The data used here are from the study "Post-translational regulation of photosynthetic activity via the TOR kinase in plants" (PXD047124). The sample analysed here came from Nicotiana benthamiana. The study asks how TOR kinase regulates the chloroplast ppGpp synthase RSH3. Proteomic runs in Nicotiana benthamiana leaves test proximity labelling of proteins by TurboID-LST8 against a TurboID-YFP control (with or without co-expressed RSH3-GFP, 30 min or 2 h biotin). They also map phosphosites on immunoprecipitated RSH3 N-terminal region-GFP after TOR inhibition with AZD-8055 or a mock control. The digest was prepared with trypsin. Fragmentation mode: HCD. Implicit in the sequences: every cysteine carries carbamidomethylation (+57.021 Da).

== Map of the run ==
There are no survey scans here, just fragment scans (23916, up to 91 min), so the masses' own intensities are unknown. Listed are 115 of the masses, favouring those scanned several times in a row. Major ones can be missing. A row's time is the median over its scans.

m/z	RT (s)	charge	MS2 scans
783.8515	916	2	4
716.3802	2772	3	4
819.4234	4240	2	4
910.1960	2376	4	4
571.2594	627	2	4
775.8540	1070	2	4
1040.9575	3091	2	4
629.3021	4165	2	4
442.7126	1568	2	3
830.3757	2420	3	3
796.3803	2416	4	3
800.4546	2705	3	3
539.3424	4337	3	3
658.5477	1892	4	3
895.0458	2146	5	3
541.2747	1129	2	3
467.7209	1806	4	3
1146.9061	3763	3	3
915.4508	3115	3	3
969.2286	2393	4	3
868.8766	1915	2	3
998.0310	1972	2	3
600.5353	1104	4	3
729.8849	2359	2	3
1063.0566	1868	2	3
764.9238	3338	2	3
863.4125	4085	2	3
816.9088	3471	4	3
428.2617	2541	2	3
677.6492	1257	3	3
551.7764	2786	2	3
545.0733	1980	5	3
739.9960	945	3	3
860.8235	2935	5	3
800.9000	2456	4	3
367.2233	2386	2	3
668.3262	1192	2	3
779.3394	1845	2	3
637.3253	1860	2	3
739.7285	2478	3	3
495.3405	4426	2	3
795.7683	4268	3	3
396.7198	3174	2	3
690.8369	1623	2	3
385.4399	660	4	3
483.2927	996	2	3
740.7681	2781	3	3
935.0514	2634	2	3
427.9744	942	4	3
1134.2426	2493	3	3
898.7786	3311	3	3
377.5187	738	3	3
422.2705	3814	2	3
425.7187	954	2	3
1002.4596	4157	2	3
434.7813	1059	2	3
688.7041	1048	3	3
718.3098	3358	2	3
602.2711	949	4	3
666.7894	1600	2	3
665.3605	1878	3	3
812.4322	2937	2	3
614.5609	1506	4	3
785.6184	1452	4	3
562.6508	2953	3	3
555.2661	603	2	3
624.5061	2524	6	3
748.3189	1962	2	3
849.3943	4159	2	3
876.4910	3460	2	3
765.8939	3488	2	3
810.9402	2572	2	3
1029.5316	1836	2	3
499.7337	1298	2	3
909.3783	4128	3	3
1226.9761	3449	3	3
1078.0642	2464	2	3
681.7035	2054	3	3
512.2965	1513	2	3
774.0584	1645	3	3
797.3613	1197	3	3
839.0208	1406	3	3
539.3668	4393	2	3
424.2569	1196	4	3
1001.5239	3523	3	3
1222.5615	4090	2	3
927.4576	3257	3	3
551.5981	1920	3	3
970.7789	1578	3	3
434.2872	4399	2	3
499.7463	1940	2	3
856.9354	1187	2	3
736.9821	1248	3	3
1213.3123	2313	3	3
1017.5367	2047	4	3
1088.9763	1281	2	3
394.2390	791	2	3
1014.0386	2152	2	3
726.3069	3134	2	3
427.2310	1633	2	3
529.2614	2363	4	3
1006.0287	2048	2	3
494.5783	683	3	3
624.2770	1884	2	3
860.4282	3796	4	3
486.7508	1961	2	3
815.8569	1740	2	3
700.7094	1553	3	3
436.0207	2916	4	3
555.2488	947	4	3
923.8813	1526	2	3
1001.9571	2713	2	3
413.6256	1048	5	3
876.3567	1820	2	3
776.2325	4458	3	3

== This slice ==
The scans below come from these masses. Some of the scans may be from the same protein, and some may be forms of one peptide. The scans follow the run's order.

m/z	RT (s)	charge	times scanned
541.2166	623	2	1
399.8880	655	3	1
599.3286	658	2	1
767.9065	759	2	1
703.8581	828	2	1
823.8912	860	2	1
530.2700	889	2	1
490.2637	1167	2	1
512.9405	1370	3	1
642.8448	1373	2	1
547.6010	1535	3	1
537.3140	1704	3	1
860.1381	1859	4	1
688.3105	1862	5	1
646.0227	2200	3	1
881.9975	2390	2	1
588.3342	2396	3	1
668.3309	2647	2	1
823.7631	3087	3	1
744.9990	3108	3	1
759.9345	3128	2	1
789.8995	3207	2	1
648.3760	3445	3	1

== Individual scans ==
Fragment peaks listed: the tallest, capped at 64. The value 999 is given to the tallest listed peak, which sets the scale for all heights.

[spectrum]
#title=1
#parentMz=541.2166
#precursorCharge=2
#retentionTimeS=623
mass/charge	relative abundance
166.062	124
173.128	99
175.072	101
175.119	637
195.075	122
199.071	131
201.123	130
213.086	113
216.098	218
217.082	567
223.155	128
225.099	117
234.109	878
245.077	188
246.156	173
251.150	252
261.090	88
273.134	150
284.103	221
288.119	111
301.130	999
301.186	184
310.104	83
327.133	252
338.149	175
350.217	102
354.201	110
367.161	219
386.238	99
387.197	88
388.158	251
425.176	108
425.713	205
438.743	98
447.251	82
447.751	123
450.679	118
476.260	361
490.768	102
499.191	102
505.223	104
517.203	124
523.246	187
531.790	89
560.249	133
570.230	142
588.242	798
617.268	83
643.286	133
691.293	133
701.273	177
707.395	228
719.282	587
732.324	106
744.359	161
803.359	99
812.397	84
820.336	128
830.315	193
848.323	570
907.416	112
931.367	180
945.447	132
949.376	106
Call: YHSEAMETN
Reliability: 0.99
Source protein: THO complex subunit 4A (LOC107796602, A0A1S4AE25, Nicotiana tabacum)
What each peak is: 234.11 (y2+) | 301.13 (b2+) | 388.16 (b3+) | 517.20 (b4+) | 588.24 (b5+) | 719.28 (b6+) | 848.32 (b7+) | 949.38 (b8+) | 216.10 (y2-H2O+) | 217.08 (y2-NH3+) | 450.68 (y8-H2O++) | 499.19 (b4-H2O+) | 570.23 (b5-H2O+) | 701.27 (b6-H2O+) | 830.32 (b7-H2O+) | 931.37 (b8-H2O+) | 273.13 (a2+) | 560.25 (a5+) | 225.10 (int. HS) | 261.09 (int. ME) | 288.12 (int. SEA) | 425.18 (int. HSEA)

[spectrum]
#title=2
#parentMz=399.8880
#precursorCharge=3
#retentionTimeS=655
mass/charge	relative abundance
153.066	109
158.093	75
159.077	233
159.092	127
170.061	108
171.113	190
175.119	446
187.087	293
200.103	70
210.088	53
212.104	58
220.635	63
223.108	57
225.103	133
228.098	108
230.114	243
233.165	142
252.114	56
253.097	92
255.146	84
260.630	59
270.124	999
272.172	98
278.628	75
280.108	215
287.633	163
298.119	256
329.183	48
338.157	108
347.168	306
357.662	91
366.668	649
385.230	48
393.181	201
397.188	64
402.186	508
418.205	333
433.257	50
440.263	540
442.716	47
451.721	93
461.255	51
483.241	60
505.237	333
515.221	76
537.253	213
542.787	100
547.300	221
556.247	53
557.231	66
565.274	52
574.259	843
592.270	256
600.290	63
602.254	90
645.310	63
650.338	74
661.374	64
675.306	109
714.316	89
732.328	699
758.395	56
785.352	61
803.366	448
Call: LYRNPNPAPR
Reliability: 0.99
Source protein: THO complex subunit 4A (LOC107796602, A0A1S4AE25, Nicotiana tabacum)
What each peak is: 175.12 (y1+) | 272.17 (y2+) | 440.26 (y4+) | 220.64 (y4++) | 461.26 (y8++) | 542.79 (y9++) | 433.26 (b3+) | 547.30 (b4+) | 758.40 (b6+) | 158.09 (y1-NH3+) | 255.15 (y2-NH3+)

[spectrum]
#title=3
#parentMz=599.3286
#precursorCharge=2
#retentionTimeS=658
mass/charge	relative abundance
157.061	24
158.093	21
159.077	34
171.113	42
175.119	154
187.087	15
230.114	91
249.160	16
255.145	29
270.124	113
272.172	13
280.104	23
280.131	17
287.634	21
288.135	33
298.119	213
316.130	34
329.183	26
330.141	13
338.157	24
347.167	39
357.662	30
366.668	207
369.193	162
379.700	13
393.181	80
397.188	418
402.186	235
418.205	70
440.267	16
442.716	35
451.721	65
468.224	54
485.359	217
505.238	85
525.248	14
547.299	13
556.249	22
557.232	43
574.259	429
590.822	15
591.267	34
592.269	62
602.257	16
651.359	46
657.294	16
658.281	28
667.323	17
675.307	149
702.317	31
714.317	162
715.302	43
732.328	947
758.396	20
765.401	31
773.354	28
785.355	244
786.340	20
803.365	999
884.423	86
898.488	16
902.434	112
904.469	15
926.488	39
The same neutral mass as scan 2, at another charge and at about the same time. Recurring here: scan 2's b4+, b6+, y1+, y2+ and y4+.
Call: LYRNPNPAPR
Reliability: 0.90
Source protein: THO complex subunit 4A (LOC107796602, A0A1S4AE25, Nicotiana tabacum)
What each peak is: 175.12 (y1+) | 272.17 (y2+) | 440.27 (y4+) | 651.36 (y6+) | 765.40 (y7+) | 547.30 (b4+) | 758.40 (b6+) | 379.70 (b6++) | 926.49 (b8+) | 158.09 (y1-NH3+) | 255.15 (y2-NH3+) | 904.47 (y8-NH3+) | 249.16 (a2+) | 898.49 (a8+)

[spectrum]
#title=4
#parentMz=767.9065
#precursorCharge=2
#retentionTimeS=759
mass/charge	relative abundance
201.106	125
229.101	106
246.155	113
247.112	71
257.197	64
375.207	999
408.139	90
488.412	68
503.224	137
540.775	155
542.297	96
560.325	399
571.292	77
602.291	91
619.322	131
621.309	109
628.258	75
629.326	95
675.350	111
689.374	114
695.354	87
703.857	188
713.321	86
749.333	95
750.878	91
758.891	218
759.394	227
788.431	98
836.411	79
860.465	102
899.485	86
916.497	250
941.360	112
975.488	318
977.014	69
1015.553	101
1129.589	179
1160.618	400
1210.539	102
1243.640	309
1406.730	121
Call: KYNNVQLDGKPMK
Reliability: 0.99
Source protein: THO complex subunit 4A (LOC107796602, A0A1S4AE25, Nicotiana tabacum)
What each peak is: 375.21 (y3+) | 560.33 (y5+) | 675.35 (y6+) | 788.43 (y7+) | 916.50 (y8+) | 1015.55 (y9+) | 1129.59 (y10+) | 1243.64 (y11+) | 1406.73 (y12+) | 703.86 (y12++) | 619.32 (b5+) | 860.47 (b7+) | 975.49 (b8+) | 1160.62 (b10+) | 629.33 (b11++) | 695.35 (y12-NH3++) | 503.22 (b4-NH3+) | 602.29 (b5-NH3+) | 758.89 (parent-H2O++) | 759.39 (parent-NH3++) | 201.11 (int. PM-CO) | 229.10 (int. PM)

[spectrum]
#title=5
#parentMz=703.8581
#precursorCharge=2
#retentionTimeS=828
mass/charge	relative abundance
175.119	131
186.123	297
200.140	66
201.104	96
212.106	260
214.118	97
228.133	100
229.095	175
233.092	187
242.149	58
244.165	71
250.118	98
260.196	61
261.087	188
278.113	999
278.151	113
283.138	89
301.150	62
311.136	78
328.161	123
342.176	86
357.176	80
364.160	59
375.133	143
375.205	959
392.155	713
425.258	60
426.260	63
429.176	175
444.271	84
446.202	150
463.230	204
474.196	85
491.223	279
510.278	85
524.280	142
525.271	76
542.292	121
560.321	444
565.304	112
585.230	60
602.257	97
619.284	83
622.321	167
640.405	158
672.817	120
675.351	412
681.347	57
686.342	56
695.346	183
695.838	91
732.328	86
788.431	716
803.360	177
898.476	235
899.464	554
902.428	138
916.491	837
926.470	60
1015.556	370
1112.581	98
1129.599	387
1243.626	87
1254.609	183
Relative to scan 4, this peptide measures about 128.10 Da lighter. Shared peaks include scan 4's y3+, y5+, y6+, y7+, y8+, y9+ and y10+. Moved by the same mass: that scan's b5+ to 491.22 (b4+ here).
Call: YNNVQLDGKPMK
Reliability: 0.99
Source protein: THO complex subunit 4A (LOC107796602, A0A1S4AE25, Nicotiana tabacum)
What each peak is: 278.15 (y2+) | 375.21 (y3+) | 560.32 (y5+) | 675.35 (y6+) | 788.43 (y7+) | 916.49 (y8+) | 1015.56 (y9+) | 1129.60 (y10+) | 565.30 (y10++) | 622.32 (y11++) | 278.11 (b2+) | 392.16 (b3+) | 491.22 (b4+) | 619.28 (b5+) | 898.48 (y8-H2O+) | 899.46 (y8-NH3+) | 1112.58 (y10-NH3+) | 261.09 (b2-NH3+) | 375.13 (b3-NH3+) | 474.20 (b4-NH3+) | 602.26 (b5-NH3+) | 250.12 (a2+) | 364.16 (a3+) | 463.23 (a4+) | 695.35 (parent-NH3++) | 186.12 (int. GK) | 200.14 (int. VQ-CO) | 214.12 (int. NV) | 228.13 (int. VQ) | 242.15 (int. QL) | 301.15 (int. DGK) | 328.16 (int. NNV) | 342.18 (int. NVQ) | 357.18 (int. QLD)

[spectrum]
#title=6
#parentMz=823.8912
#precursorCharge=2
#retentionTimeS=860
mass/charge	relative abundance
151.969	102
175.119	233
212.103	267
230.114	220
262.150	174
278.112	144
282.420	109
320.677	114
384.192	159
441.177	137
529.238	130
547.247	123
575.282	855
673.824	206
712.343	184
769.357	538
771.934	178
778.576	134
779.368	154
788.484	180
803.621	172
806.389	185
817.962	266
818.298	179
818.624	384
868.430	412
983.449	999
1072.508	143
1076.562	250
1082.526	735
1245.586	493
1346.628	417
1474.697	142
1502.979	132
Call: ATGATYVDVGHPSESR
Reliability: 0.99
Source protein: THO complex subunit 2 (LOC104212507, A0A1U7UVN6, Nicotiana sylvestris)
What each peak is: 175.12 (y1+) | 262.15 (y2+) | 575.28 (y5+) | 712.34 (y6+) | 769.36 (y7+) | 868.43 (y8+) | 983.45 (y9+) | 1082.53 (y10+) | 1245.59 (y11+) | 1346.63 (y12+) | 673.82 (y12++) | 1474.70 (y14+) | 230.11 (b3+) | 779.37 (b8+) | 1072.51 (b11+) | 212.10 (b3-H2O+) | 384.19 (b5-H2O+) | 547.25 (b6-H2O+)

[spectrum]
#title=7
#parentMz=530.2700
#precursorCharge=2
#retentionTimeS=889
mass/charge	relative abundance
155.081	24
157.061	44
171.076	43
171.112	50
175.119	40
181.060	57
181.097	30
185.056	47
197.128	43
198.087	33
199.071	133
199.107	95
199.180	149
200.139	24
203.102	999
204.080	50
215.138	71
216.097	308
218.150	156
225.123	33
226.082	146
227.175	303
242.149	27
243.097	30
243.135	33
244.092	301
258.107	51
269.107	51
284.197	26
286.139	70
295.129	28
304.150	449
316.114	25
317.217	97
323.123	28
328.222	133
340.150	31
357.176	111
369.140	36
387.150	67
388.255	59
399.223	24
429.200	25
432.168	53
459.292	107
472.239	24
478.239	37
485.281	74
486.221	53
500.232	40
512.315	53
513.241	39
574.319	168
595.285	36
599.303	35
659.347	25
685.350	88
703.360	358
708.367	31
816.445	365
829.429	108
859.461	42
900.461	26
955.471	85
Call: NELEDAAVAK
Reliability: 0.99
Source protein: Carbonic anhydrase (LOC104249330, A0A1U7YXZ6, Nicotiana sylvestris)
What each peak is: 218.15 (y2+) | 317.22 (y3+) | 388.26 (y4+) | 459.29 (y5+) | 574.32 (y6+) | 703.36 (y7+) | 816.45 (y8+) | 244.09 (b2+) | 357.18 (b3+) | 486.22 (b4+) | 200.14 (y2-H2O+) | 685.35 (y7-H2O+) | 226.08 (b2-H2O+) | 340.15 (b3-NH3+) | 216.10 (a2+) | 242.15 (int. AAV) | 258.11 (int. DAA) | 316.11 (int. EDA) | 387.15 (int. EDAA) | 429.20 (int. LEDA)

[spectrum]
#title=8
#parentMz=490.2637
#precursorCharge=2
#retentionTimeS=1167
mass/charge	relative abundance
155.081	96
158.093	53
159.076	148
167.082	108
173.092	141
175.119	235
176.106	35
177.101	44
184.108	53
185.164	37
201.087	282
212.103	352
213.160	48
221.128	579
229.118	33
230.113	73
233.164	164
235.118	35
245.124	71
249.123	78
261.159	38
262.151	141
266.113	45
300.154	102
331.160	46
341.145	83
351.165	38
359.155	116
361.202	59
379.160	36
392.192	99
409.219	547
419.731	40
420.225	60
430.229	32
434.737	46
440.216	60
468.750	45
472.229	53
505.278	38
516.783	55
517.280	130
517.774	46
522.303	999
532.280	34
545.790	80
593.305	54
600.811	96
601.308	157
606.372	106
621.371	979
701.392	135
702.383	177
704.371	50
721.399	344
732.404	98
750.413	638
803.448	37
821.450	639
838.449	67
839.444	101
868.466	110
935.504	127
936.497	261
Call: GTAEVIFSR
Reliability: 0.99
Source protein: THO complex subunit 4A (LOC107796602, A0A1S4AE25, Nicotiana tabacum)
What each peak is: 175.12 (y1+) | 262.15 (y2+) | 409.22 (y3+) | 522.30 (y4+) | 621.37 (y5+) | 750.41 (y6+) | 821.45 (y7+) | 159.08 (b2+) | 230.11 (b3+) | 359.16 (b4+) | 158.09 (y1-NH3+) | 245.12 (y2-NH3+) | 392.19 (y3-NH3+) | 505.28 (y4-NH3+) | 732.40 (y6-H2O+) | 212.10 (b3-H2O+) | 341.15 (b4-H2O+) | 440.22 (b5-H2O+) | 331.16 (a4+) | 155.08 (int. TA-H2O) | 173.09 (int. TA) | 185.16 (int. VI-CO) | 201.09 (int. AE) | 213.16 (int. VI) | 229.12 (int. EV) | 233.16 (int. IF-CO) | 261.16 (int. IF) | 300.15 (int. AEV)

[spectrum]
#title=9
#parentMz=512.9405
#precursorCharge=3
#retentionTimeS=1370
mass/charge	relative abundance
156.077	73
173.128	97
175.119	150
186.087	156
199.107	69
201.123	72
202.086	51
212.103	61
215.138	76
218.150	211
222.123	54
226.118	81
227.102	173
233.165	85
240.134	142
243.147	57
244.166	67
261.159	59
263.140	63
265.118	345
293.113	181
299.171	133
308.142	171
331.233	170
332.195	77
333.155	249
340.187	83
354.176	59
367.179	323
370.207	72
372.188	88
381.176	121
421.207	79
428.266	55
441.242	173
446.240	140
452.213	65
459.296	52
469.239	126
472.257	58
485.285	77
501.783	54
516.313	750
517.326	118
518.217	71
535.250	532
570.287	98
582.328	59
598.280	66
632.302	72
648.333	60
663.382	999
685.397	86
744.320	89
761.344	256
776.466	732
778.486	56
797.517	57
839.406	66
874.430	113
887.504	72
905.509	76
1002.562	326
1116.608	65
Call: YEKNPELFGQLAK
Reliability: 0.99
Source protein: Carbonic anhydrase (LOC104249330, A0A1U7YXZ6, Nicotiana sylvestris)
What each peak is: 218.15 (y2+) | 331.23 (y3+) | 459.30 (y4+) | 516.31 (y5+) | 663.38 (y6+) | 332.20 (y6++) | 776.47 (y7+) | 905.51 (y8+) | 1002.56 (y9+) | 501.78 (y9++) | 1116.61 (y10+) | 293.11 (b2+) | 421.21 (b3+) | 535.25 (b4+) | 632.30 (b5+) | 761.34 (b6+) | 381.18 (b6++) | 874.43 (b7+) | 201.12 (y2-NH3+) | 887.50 (y8-H2O+) | 308.14 (b5-NH3++) | 744.32 (b6-NH3+) | 265.12 (a2+) | 186.09 (int. GQ) | 199.11 (int. PE-CO) | 212.10 (int. NP) | 227.10 (int. PE) | 233.17 (int. LF-CO) | 243.15 (int. KN) | 261.16 (int. LF) | 299.17 (int. GQL) | 333.16 (int. FGQ) | 340.19 (int. PEL) | 354.18 (int. EKN-H2O) | 370.21 (int. GQLA) | 372.19 (int. EKN) | 446.24 (int. LFGQ) | 469.24 (int. EKNP)

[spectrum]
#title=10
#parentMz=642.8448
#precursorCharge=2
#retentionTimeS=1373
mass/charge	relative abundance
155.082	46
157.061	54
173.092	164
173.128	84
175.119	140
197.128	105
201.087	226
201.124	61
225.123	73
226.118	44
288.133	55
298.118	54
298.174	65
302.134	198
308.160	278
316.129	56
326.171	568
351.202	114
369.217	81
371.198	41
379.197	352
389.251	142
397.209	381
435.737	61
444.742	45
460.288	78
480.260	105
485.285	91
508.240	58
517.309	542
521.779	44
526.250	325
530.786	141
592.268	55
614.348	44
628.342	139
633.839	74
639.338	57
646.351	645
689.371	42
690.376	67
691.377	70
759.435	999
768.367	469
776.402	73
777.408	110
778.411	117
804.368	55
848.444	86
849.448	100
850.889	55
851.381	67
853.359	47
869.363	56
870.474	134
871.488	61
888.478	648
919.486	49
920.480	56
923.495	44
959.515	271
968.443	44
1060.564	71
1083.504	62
Call: (-17.03)-QLTAELEGAGGKK
Reliability: 0.99
Source protein: Carbonic anhydrase (LOC104249330, A0A1U7YXZ6, Nicotiana sylvestris)
What each peak is: 389.25 (y4+) | 460.29 (y5+) | 517.31 (y6+) | 646.35 (y7+) | 759.44 (y8+) | 888.48 (y9+) | 444.74 (y9++) | 959.52 (y10+) | 480.26 (y10++) | 1060.56 (y11+) | 530.79 (y11++) | 225.12 (b2+) | 326.17 (b3+) | 397.21 (b4+) | 526.25 (b5+) | 639.34 (b6+) | 628.34 (y7-H2O+) | 870.47 (y9-H2O+) | 435.74 (y9-H2O++) | 521.78 (y11-H2O++) | 308.16 (b3-H2O+) | 379.20 (b4-H2O+) | 508.24 (b5-H2O+) | 197.13 (a2+) | 298.17 (a3+) | 633.84 (parent-H2O++) | 155.08 (int. TA-H2O) | 173.09 (int. TA) | 201.09 (int. AE) | 302.13 (int. TAE)

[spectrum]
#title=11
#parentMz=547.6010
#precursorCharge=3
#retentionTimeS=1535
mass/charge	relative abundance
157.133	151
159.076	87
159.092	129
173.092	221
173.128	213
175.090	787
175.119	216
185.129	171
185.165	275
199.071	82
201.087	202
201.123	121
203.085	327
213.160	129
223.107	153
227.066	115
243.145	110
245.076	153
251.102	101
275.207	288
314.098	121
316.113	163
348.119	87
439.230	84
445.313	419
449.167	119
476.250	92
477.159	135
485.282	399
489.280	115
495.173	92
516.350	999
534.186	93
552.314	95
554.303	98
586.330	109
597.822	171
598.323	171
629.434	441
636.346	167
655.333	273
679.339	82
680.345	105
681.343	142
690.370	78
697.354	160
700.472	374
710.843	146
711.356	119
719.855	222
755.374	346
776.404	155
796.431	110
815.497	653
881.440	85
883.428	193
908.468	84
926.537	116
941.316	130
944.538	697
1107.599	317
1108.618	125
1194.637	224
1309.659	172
Call: MAEDSYEDAIAGLKK
Reliability: 0.99
Source protein: Carbonic anhydrase (LOC104249330, A0A1U7YXZ6, Nicotiana sylvestris)
What each peak is: 275.21 (y2+) | 445.31 (y4+) | 516.35 (y5+) | 629.43 (y6+) | 700.47 (y7+) | 815.50 (y8+) | 944.54 (y9+) | 1107.60 (y10+) | 554.30 (y10++) | 1194.64 (y11+) | 597.82 (y11++) | 1309.66 (y12+) | 655.33 (y12++) | 719.86 (y13++) | 755.37 (y14++) | 203.09 (b2+) | 534.19 (b5+) | 941.32 (b8+) | 926.54 (y9-H2O+) | 710.84 (y13-H2O++) | 175.09 (a2+) | 157.13 (int. AI-CO) | 173.09 (int. AE-CO) | 185.13 (int. AI) | 201.09 (int. AE) | 223.11 (int. SY-CO) | 227.07 (int. ED-H2O) | 245.08 (int. ED) | 251.10 (int. SY) | 316.11 (int. AED) | 495.17 (int. EDSY) | 598.32 (y11++ iso1)

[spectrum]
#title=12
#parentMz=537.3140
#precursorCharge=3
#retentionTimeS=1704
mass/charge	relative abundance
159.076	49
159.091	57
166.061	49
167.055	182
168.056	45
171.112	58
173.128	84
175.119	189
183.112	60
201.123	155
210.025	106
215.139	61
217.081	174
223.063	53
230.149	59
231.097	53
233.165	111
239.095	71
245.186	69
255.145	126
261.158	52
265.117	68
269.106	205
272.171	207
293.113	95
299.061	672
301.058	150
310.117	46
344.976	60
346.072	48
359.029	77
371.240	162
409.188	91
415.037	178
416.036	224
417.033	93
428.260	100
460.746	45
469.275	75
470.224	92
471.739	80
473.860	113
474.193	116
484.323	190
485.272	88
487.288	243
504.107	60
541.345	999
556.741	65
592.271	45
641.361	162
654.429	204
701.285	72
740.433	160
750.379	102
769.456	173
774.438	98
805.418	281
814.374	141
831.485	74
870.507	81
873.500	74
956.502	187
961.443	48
Call: GTTKVPGVTDLGLVPR
Reliability: 0.99
Source protein: Glyoxysomal fatty acid beta-oxidation multifunctional protein MFP-a (LOC104220198, A0A1U7VWJ8, Nicotiana sylvestris)
What each peak is: 175.12 (y1+) | 272.17 (y2+) | 371.24 (y3+) | 484.32 (y4+) | 541.35 (y5+) | 654.43 (y6+) | 769.46 (y7+) | 870.51 (y8+) | 159.08 (b2+) | 487.29 (b5+) | 641.36 (b7+) | 740.43 (b8+) | 956.50 (b10+) | 255.15 (y2-NH3+) | 469.28 (b5-H2O+) | 470.22 (int. PGVTD)

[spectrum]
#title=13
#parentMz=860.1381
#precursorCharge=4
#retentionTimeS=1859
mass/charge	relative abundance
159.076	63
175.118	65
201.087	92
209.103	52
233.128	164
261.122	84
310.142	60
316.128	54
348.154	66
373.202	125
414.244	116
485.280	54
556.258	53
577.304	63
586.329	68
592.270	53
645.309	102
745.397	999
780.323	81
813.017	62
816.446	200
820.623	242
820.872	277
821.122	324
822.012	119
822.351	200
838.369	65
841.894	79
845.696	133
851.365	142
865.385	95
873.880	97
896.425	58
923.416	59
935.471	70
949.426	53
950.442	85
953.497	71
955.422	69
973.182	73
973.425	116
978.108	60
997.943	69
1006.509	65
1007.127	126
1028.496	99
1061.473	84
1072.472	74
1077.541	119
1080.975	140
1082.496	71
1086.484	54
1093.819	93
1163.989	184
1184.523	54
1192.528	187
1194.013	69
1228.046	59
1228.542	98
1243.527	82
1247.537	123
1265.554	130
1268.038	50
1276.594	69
Call: SAPYSSGPVHAPDSTWDHNMFAEHAPAYPAAR
Reliability: 0.90
Source protein: a variant or close relative of THO complex subunit 4A (LOC107796602, A0A1S4AE25, Nicotiana tabacum)
What each peak is: 175.12 (y1+) | 414.24 (y4+) | 577.30 (y5+) | 745.40 (y7+) | 373.20 (y7++) | 953.50 (y9+) | 841.89 (y15++) | 1086.48 (y19++) | 1192.53 (y21++) | 1228.05 (y22++) | 978.11 (y27+++) | 1007.13 (y28+++) | 1061.47 (y29+++) | 1093.82 (y30+++) | 820.62 (y30++++) | 159.08 (b2+) | 820.87 (b16++) | 348.15 (int. PYS) | 1228.54 (y22++ iso1)

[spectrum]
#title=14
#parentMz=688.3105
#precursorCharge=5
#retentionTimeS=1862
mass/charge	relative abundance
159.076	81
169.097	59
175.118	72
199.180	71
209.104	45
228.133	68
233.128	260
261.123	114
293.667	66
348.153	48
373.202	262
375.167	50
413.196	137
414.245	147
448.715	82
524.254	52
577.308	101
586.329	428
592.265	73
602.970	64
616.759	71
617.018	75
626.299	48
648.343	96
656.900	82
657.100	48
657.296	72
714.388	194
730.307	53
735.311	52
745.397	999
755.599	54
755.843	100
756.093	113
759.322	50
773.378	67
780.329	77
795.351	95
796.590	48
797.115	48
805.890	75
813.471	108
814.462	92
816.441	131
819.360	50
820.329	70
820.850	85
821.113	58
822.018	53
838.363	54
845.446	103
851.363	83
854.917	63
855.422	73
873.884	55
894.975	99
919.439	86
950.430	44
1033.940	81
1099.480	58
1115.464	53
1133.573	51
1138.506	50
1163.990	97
The same neutral mass as scan 13, at another charge and at about the same time. Shared peaks include scan 13's b2+, y1+, y4+, y5+, y7+ and y7++.
Call: SAPYSSGPVHAPDSTWDHNMFAEHAPAYPAAR
Reliability: 0.90
Source protein: a variant or close relative of THO complex subunit 4A (LOC107796602, A0A1S4AE25, Nicotiana tabacum)
What each peak is: 175.12 (y1+) | 414.25 (y4+) | 577.31 (y5+) | 648.34 (y6+) | 745.40 (y7+) | 373.20 (y7++) | 816.44 (y8+) | 795.35 (y21+++) | 159.08 (b2+) | 228.13 (a3+) | 348.15 (int. PYS) | 375.17 (int. STW)

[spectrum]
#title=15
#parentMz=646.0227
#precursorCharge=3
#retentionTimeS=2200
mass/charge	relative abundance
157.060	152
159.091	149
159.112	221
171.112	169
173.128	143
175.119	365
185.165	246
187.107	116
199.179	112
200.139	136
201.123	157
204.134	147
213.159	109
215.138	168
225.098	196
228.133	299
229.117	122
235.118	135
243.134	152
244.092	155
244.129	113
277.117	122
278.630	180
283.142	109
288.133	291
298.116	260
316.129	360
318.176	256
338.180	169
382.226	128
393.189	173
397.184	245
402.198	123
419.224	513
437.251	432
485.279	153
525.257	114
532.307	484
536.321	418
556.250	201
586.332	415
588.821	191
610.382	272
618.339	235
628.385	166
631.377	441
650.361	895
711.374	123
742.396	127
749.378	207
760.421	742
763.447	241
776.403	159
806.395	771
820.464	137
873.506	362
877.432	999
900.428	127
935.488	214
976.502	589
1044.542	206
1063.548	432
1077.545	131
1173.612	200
Call: HSIVVNIGDQLEVITNGK
Reliability: 0.50
Other contenders: HSIVVNLGDQLEVITNGK 0.50
The I/L forms fit the peaks equally well.
Source protein: a variant or close relative of aminocyclopropanecarboxylate oxidase (NbACO2a, A0A0F7QZM4, Nicotiana benthamiana)
What each peak is for the leading candidate: 204.13 (y2+) | 318.18 (y3+) | 419.22 (y4+) | 532.31 (y5+) | 631.38 (y6+) | 760.42 (y7+) | 873.51 (y8+) | 1173.61 (y11+) | 225.10 (b2+) | 338.18 (b3+) | 437.25 (b4+) | 536.32 (b5+) | 650.36 (b6+) | 763.45 (b7+) | 382.23 (b7++) | 820.46 (b8+) | 935.49 (b9+) | 1063.55 (b10+) | 588.82 (b11++) | 187.11 (y2-NH3+) | 402.20 (y4-NH3+) | 171.11 (int. IG) | 173.13 (int. SI-CO) | 185.17 (int. IV-CO) | 200.14 (int. NI-CO) | 201.12 (int. SI) | 213.16 (int. IV) | 215.14 (int. IT) | 228.13 (int. NI) | 229.12 (int. EV) | 243.13 (int. LE) | 244.09 (int. DQ)

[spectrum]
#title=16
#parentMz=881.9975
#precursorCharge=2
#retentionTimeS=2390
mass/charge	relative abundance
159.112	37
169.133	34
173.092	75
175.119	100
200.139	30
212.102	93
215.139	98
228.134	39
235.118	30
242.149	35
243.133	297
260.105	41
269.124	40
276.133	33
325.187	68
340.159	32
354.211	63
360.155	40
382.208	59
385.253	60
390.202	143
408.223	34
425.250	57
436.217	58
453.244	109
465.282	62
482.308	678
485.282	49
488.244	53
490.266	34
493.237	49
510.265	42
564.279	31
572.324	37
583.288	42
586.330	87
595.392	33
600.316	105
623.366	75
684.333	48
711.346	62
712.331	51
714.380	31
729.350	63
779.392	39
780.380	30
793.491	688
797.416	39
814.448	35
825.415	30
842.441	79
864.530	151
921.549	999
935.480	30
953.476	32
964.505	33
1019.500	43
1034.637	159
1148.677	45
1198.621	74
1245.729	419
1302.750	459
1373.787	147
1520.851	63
Call: IEFAGPNIGAPTLPPLR
Reliability: 0.99
Source protein: a variant or close relative of THO complex subunit 4A (LOC107796602, A0A1S4AE25, Nicotiana tabacum)
What each peak is: 175.12 (y1+) | 385.25 (y3+) | 482.31 (y4+) | 595.39 (y5+) | 793.49 (y7+) | 864.53 (y8+) | 921.55 (y9+) | 1034.64 (y10+) | 1148.68 (y11+) | 1245.73 (y12+) | 623.37 (y12++) | 1302.75 (y13+) | 1373.79 (y14+) | 1520.85 (y15+) | 243.13 (b2+) | 390.20 (b3+) | 729.35 (b7+) | 842.44 (b8+) | 465.28 (y4-NH3+) | 711.35 (b7-H2O+) | 712.33 (b7-NH3+) | 825.42 (b8-NH3+) | 953.48 (b10-NH3+) | 215.14 (a2+) | 814.45 (a8+) | 200.14 (int. NI-CO) | 212.10 (int. PN) | 228.13 (int. NI) | 242.15 (int. IGA) | 269.12 (int. GPN) | 276.13 (int. FAG) | 325.19 (int. PNI) | 340.16 (int. AGPN) | 382.21 (int. GPNI) | 453.24 (int. PNIGA)

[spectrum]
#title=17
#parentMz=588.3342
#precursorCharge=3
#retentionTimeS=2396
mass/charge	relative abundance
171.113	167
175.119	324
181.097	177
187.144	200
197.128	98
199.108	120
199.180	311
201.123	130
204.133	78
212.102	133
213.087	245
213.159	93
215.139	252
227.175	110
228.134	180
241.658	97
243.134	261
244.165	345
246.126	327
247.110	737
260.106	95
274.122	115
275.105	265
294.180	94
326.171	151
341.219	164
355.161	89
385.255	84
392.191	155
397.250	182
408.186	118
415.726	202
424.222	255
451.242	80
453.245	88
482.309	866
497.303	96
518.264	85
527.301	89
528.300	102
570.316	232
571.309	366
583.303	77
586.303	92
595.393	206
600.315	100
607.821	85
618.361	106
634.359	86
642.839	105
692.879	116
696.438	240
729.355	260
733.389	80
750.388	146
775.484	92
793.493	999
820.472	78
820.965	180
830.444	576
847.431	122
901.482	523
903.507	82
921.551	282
The same neutral mass as scan 16, at another charge and at about the same time. Shared peaks include that scan's b2+, b7+, y1+, y3+, y4+, y5+, y7+ and y9+.
Call: IEFAGPNIGAPTLPPLR
Reliability: 0.99
Source protein: a variant or close relative of THO complex subunit 4A (LOC107796602, A0A1S4AE25, Nicotiana tabacum)
What each peak is: 175.12 (y1+) | 385.26 (y3+) | 482.31 (y4+) | 241.66 (y4++) | 595.39 (y5+) | 696.44 (y6+) | 793.49 (y7+) | 397.25 (y7++) | 921.55 (y9+) | 243.13 (b2+) | 518.26 (b5+) | 729.36 (b7+) | 775.48 (y7-H2O+) | 215.14 (a2+) | 453.25 (int. PNIGA)

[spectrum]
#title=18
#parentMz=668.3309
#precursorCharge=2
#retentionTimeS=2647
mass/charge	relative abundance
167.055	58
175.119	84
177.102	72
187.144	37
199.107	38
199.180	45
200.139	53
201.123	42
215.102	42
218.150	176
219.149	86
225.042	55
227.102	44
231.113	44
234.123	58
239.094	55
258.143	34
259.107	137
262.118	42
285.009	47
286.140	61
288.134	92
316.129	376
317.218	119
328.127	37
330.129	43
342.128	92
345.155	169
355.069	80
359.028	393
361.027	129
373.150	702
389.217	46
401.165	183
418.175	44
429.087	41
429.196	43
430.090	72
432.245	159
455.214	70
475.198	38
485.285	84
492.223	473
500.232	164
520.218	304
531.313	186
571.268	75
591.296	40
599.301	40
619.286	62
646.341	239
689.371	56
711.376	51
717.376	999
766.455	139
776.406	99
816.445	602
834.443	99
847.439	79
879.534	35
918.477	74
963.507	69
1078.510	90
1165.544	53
Call: (-17.03)-QFGGFVADVDVAK
Reliability: 0.99
Source protein: Heme-binding protein 2 (LOC104226016, A0A1U7W877, Nicotiana sylvestris)
What each peak is: 218.15 (y2+) | 317.22 (y3+) | 432.25 (y4+) | 531.31 (y5+) | 646.34 (y6+) | 717.38 (y7+) | 816.45 (y8+) | 963.51 (y9+) | 259.11 (b2+) | 316.13 (b3+) | 373.15 (b4+) | 520.22 (b5+) | 619.29 (b6+) | 200.14 (y2-H2O+) | 201.12 (y2-NH3+) | 231.11 (a2+) | 288.13 (a3+) | 345.16 (a4+) | 492.22 (a5+) | 591.30 (a6+) | 215.10 (int. DV) | 262.12 (int. FGG) | 286.14 (int. VAD) | 330.13 (int. DVD) | 401.17 (int. ADVD) | 429.20 (int. DVDV)

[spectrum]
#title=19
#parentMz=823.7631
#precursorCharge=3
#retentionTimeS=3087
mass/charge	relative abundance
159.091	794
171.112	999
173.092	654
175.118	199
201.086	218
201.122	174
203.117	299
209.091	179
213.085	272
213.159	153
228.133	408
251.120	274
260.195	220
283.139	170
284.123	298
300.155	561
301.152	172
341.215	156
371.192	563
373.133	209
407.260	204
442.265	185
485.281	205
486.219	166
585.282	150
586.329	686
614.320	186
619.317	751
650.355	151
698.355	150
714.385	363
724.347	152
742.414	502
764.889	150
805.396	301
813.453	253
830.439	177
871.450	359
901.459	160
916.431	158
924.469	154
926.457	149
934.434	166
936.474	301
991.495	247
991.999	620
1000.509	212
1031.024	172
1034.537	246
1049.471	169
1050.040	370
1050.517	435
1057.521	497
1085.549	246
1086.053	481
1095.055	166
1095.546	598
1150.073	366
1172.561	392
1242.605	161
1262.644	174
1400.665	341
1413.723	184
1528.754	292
Call: GLEAVQTEIKDLDWESTFFLK
Reliability: 0.90
Source protein: a variant or close relative of aminocyclopropanecarboxylate oxidase (NbACO2a, A0A0F7QZM4, Nicotiana benthamiana)
What each peak is: 260.20 (y2+) | 407.26 (y3+) | 742.41 (y6+) | 871.45 (y7+) | 1057.52 (y8+) | 1172.56 (y9+) | 1400.67 (y11+) | 1528.75 (y12+) | 764.89 (y12++) | 936.47 (y15++) | 1000.51 (y16++) | 1050.04 (y17++) | 1085.55 (y18++) | 1150.07 (y19++) | 171.11 (b2+) | 300.16 (b3+) | 371.19 (b4+) | 991.50 (y16-H2O++) | 992.00 (y16-NH3++) | 924.47 (b9-NH3+) | 698.36 (b13-NH3++) | 173.09 (int. EA-CO) | 201.09 (int. EA) | 228.13 (int. VQ) | 159.09 (immonium W) | 1086.05 (y18++ iso1)

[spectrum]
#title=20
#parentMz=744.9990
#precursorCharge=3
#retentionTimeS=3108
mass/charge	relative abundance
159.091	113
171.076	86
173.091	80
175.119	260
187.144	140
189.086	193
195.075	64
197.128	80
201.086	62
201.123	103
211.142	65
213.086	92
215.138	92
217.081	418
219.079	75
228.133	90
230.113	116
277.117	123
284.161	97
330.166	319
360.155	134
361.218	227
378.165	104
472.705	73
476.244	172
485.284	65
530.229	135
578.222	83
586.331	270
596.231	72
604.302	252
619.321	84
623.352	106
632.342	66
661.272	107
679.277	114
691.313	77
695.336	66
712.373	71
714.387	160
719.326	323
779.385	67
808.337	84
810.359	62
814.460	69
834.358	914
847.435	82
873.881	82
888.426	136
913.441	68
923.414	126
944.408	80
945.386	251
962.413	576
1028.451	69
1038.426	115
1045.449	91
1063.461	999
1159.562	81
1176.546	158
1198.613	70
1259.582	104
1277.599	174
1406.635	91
Call: TDIMSMFETLTQDDQDSVR selected as M+1
Reliability: 0.99
Source protein: Uncharacterized protein LOC107759848 isoform X1 (LOC107759848, A0AC58TR07, Nicotiana tabacum)
What each peak is: 175.12 (y1+) | 361.22 (y3+) | 476.24 (y4+) | 604.30 (y5+) | 719.33 (y6+) | 834.36 (y7+) | 962.41 (y8+) | 1063.46 (y9+) | 1176.55 (y10+) | 1277.60 (y11+) | 1406.64 (y12+) | 217.08 (b2+) | 330.17 (b3+) | 679.28 (b6+) | 230.11 (y4-NH3++) | 944.41 (y8-H2O+) | 945.39 (y8-NH3+) | 472.71 (y8-H2O++) | 1045.45 (y9-H2O+) | 1259.58 (y11-H2O+) | 530.23 (b5-H2O+) | 661.27 (b6-H2O+) | 808.34 (b7-H2O+) | 1038.43 (b9-H2O+) | 189.09 (a2+) | 187.14 (int. TL-CO) | 197.13 (int. TL-H2O) | 215.14 (int. TL) | 219.08 (int. MS) | 277.12 (int. FE) | 360.16 (int. DIM) | 378.17 (int. FET)

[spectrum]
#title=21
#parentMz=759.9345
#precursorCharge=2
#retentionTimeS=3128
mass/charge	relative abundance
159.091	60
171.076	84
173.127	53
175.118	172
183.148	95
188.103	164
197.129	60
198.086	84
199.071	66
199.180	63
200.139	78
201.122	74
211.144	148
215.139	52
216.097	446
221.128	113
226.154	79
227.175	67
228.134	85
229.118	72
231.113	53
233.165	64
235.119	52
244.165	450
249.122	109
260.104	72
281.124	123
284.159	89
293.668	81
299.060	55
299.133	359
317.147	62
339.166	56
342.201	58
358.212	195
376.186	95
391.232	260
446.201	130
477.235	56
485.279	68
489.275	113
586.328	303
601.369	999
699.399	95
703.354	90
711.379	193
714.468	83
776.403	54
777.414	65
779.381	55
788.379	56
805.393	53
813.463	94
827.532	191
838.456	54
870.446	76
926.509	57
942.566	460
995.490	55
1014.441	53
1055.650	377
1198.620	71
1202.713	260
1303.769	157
Call: NTTFLDLIPIFPK
Reliability: 0.99
Source protein: THO complex subunit 2 (LOC104212507, A0A1U7UVN6, Nicotiana sylvestris)
What each peak is: 244.17 (y2+) | 391.23 (y3+) | 601.37 (y5+) | 827.53 (y7+) | 942.57 (y8+) | 1055.65 (y9+) | 1202.71 (y10+) | 1303.77 (y11+) | 216.10 (b2+) | 317.15 (b3+) | 805.39 (b7+) | 226.15 (y2-H2O+) | 198.09 (b2-H2O+) | 199.07 (b2-NH3+) | 299.13 (b3-H2O+) | 446.20 (b4-H2O+) | 788.38 (b7-NH3+) | 188.10 (a2+) | 777.41 (a7+) | 183.15 (int. IP-CO) | 199.18 (int. LI-CO) | 201.12 (int. LD-CO) | 211.14 (int. IP) | 221.13 (int. TF-CO) | 227.18 (int. LI) | 229.12 (int. LD) | 231.11 (int. TF-H2O) | 249.12 (int. TF) | 342.20 (int. LDL) | 358.21 (int. PIF) | 376.19 (int. FLD) | 477.24 (int. TFLD)

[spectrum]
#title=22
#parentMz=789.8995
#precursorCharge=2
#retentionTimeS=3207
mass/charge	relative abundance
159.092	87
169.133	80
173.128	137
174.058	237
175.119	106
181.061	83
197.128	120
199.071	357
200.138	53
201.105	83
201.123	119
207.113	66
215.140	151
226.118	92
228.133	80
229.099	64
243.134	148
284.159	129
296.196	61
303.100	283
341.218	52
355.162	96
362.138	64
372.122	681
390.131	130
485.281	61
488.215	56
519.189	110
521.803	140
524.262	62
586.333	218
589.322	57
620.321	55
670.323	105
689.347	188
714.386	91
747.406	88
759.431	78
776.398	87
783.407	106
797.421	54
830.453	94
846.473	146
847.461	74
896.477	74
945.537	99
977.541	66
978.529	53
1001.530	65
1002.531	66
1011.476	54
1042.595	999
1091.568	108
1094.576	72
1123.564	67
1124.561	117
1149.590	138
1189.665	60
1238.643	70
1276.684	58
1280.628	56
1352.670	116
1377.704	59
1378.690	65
Call: (+42.01)-MESFPVVNMELLK
Reliability: 0.99
Source protein: a variant or close relative of aminocyclopropanecarboxylate oxidase (NbACO2a, A0A0F7QZM4, Nicotiana benthamiana)
What each peak is: 747.41 (y6+) | 846.47 (y7+) | 945.54 (y8+) | 1042.60 (y9+) | 521.80 (y9++) | 1189.67 (y10+) | 1276.68 (y11+) | 174.06 (b1+) | 303.10 (b2+) | 390.13 (b3+) | 586.33 (y10-H2O++) | 372.12 (b3-H2O+) | 519.19 (b4-H2O+) | 362.14 (a3+) | 169.13 (int. PV-CO) | 197.13 (int. PV) | 215.14 (int. EL-CO) | 243.13 (int. EL) | 296.20 (int. PVV) | 488.22 (int. NMEL) | 670.32 (int. PVVNME)

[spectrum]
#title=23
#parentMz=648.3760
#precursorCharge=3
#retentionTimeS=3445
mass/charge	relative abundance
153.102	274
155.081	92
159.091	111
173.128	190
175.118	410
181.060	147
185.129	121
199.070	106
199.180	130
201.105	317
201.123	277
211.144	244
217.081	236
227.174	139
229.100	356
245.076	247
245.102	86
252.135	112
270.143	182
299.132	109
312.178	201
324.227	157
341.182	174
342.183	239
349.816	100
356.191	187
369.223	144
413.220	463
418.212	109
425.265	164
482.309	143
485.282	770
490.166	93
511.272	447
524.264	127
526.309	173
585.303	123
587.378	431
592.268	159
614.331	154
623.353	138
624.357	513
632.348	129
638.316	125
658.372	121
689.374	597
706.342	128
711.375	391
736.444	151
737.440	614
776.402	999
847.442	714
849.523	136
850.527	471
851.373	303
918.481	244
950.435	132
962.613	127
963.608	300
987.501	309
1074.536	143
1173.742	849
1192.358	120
Call: DEPMLAIPLLLLIAQHR
Reliability: 0.99
Source protein: THO complex subunit 2 (LOC104212507, A0A1U7UVN6, Nicotiana sylvestris)
What each peak is: 175.12 (y1+) | 312.18 (y2+) | 511.27 (y4+) | 624.36 (y5+) | 737.44 (y6+) | 369.22 (y6++) | 850.53 (y7+) | 963.61 (y8+) | 482.31 (y8++) | 1173.74 (y10+) | 587.38 (y10++) | 245.08 (b2+) | 217.08 (a2+) | 324.23 (int. IPL) | 342.18 (int. PML) | 413.22 (int. PMLA) | 623.35 (int. PMLAIP)

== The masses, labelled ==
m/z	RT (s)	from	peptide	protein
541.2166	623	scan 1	YHSEAMETN	THO complex subunit 4A (A0A1S4AE25)
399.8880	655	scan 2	LYRNPNPAPR	THO complex subunit 4A (A0A1S4AE25)
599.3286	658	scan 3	LYRNPNPAPR	THO complex subunit 4A (A0A1S4AE25)
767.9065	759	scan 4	KYNNVQLDGKPMK	THO complex subunit 4A (A0A1S4AE25)
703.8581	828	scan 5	YNNVQLDGKPMK	THO complex subunit 4A (A0A1S4AE25)
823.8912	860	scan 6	ATGATYVDVGHPSESR	THO complex subunit 2 (A0A1U7UVN6)
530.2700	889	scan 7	NELEDAAVAK	Carbonic anhydrase (A0A1U7YXZ6)
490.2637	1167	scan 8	GTAEVIFSR	THO complex subunit 4A (A0A1S4AE25)
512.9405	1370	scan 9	YEKNPELFGQLAK	Carbonic anhydrase (A0A1U7YXZ6)
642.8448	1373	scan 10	(-17.03)-QLTAELEGAGGKK	Carbonic anhydrase (A0A1U7YXZ6)
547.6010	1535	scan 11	MAEDSYEDAIAGLKK	Carbonic anhydrase (A0A1U7YXZ6)
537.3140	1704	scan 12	GTTKVPGVTDLGLVPR	Glyoxysomal fatty acid beta-oxidation multifunctional protein MFP-a (A0A1U7VWJ8)
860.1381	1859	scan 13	SAPYSSGPVHAPDSTWDHNMFAEHAPAYPAAR	a variant or close relative of THO complex subunit 4A (A0A1S4AE25)
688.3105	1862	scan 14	SAPYSSGPVHAPDSTWDHNMFAEHAPAYPAAR	a variant or close relative of THO complex subunit 4A (A0A1S4AE25)
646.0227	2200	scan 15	HSIVVNIGDQLEVITNGK (I or L uncertain)	a variant or close relative of NbACO2a
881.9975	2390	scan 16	IEFAGPNIGAPTLPPLR	a variant or close relative of THO complex subunit 4A (A0A1S4AE25)
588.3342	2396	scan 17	IEFAGPNIGAPTLPPLR	a variant or close relative of THO complex subunit 4A (A0A1S4AE25)
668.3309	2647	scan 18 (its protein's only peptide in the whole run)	(-17.03)-QFGGFVADVDVAK	Heme-binding protein 2 (A0A1U7W877) (rests on one peptide)
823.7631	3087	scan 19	GLEAVQTEIKDLDWESTFFLK	a variant or close relative of NbACO2a
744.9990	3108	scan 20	TDIMSMFETLTQDDQDSVR selected as M+1	Uncharacterized protein LOC107759848 isoform X1 (A0AC58TR07)
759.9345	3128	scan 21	NTTFLDLIPIFPK	THO complex subunit 2 (A0A1U7UVN6)
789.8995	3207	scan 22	(+42.01)-MESFPVVNMELLK	a variant or close relative of NbACO2a
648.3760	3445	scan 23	DEPMLAIPLLLLIAQHR	THO complex subunit 2 (A0A1U7UVN6)

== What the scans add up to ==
- Scans 1, 2, 3, 4, 5, 8, 13, 14, 16 and 17: 7 peptides of THO complex subunit 4A (LOC107796602, A0A1S4AE25, Nicotiana tabacum) or of its close relatives.
- Scans 6, 21 and 23: 3 peptides of THO complex subunit 2 (LOC104212507, A0A1U7UVN6, Nicotiana sylvestris). These scans cover residues 220-232, 765-781 and 1388-1403 of its 1863 residues.
- Scans 7, 9, 10 and 11: 4 peptides of Carbonic anhydrase (LOC104249330, A0A1U7YXZ6, Nicotiana sylvestris). These scans cover residues 24-38, 44-53, 56-68 and 87-99 of its 279 residues.
- Scans 15, 19 and 22: 3 peptides of aminocyclopropanecarboxylate oxidase (NbACO2a, A0A0F7QZM4, Nicotiana benthamiana) or of its close relatives.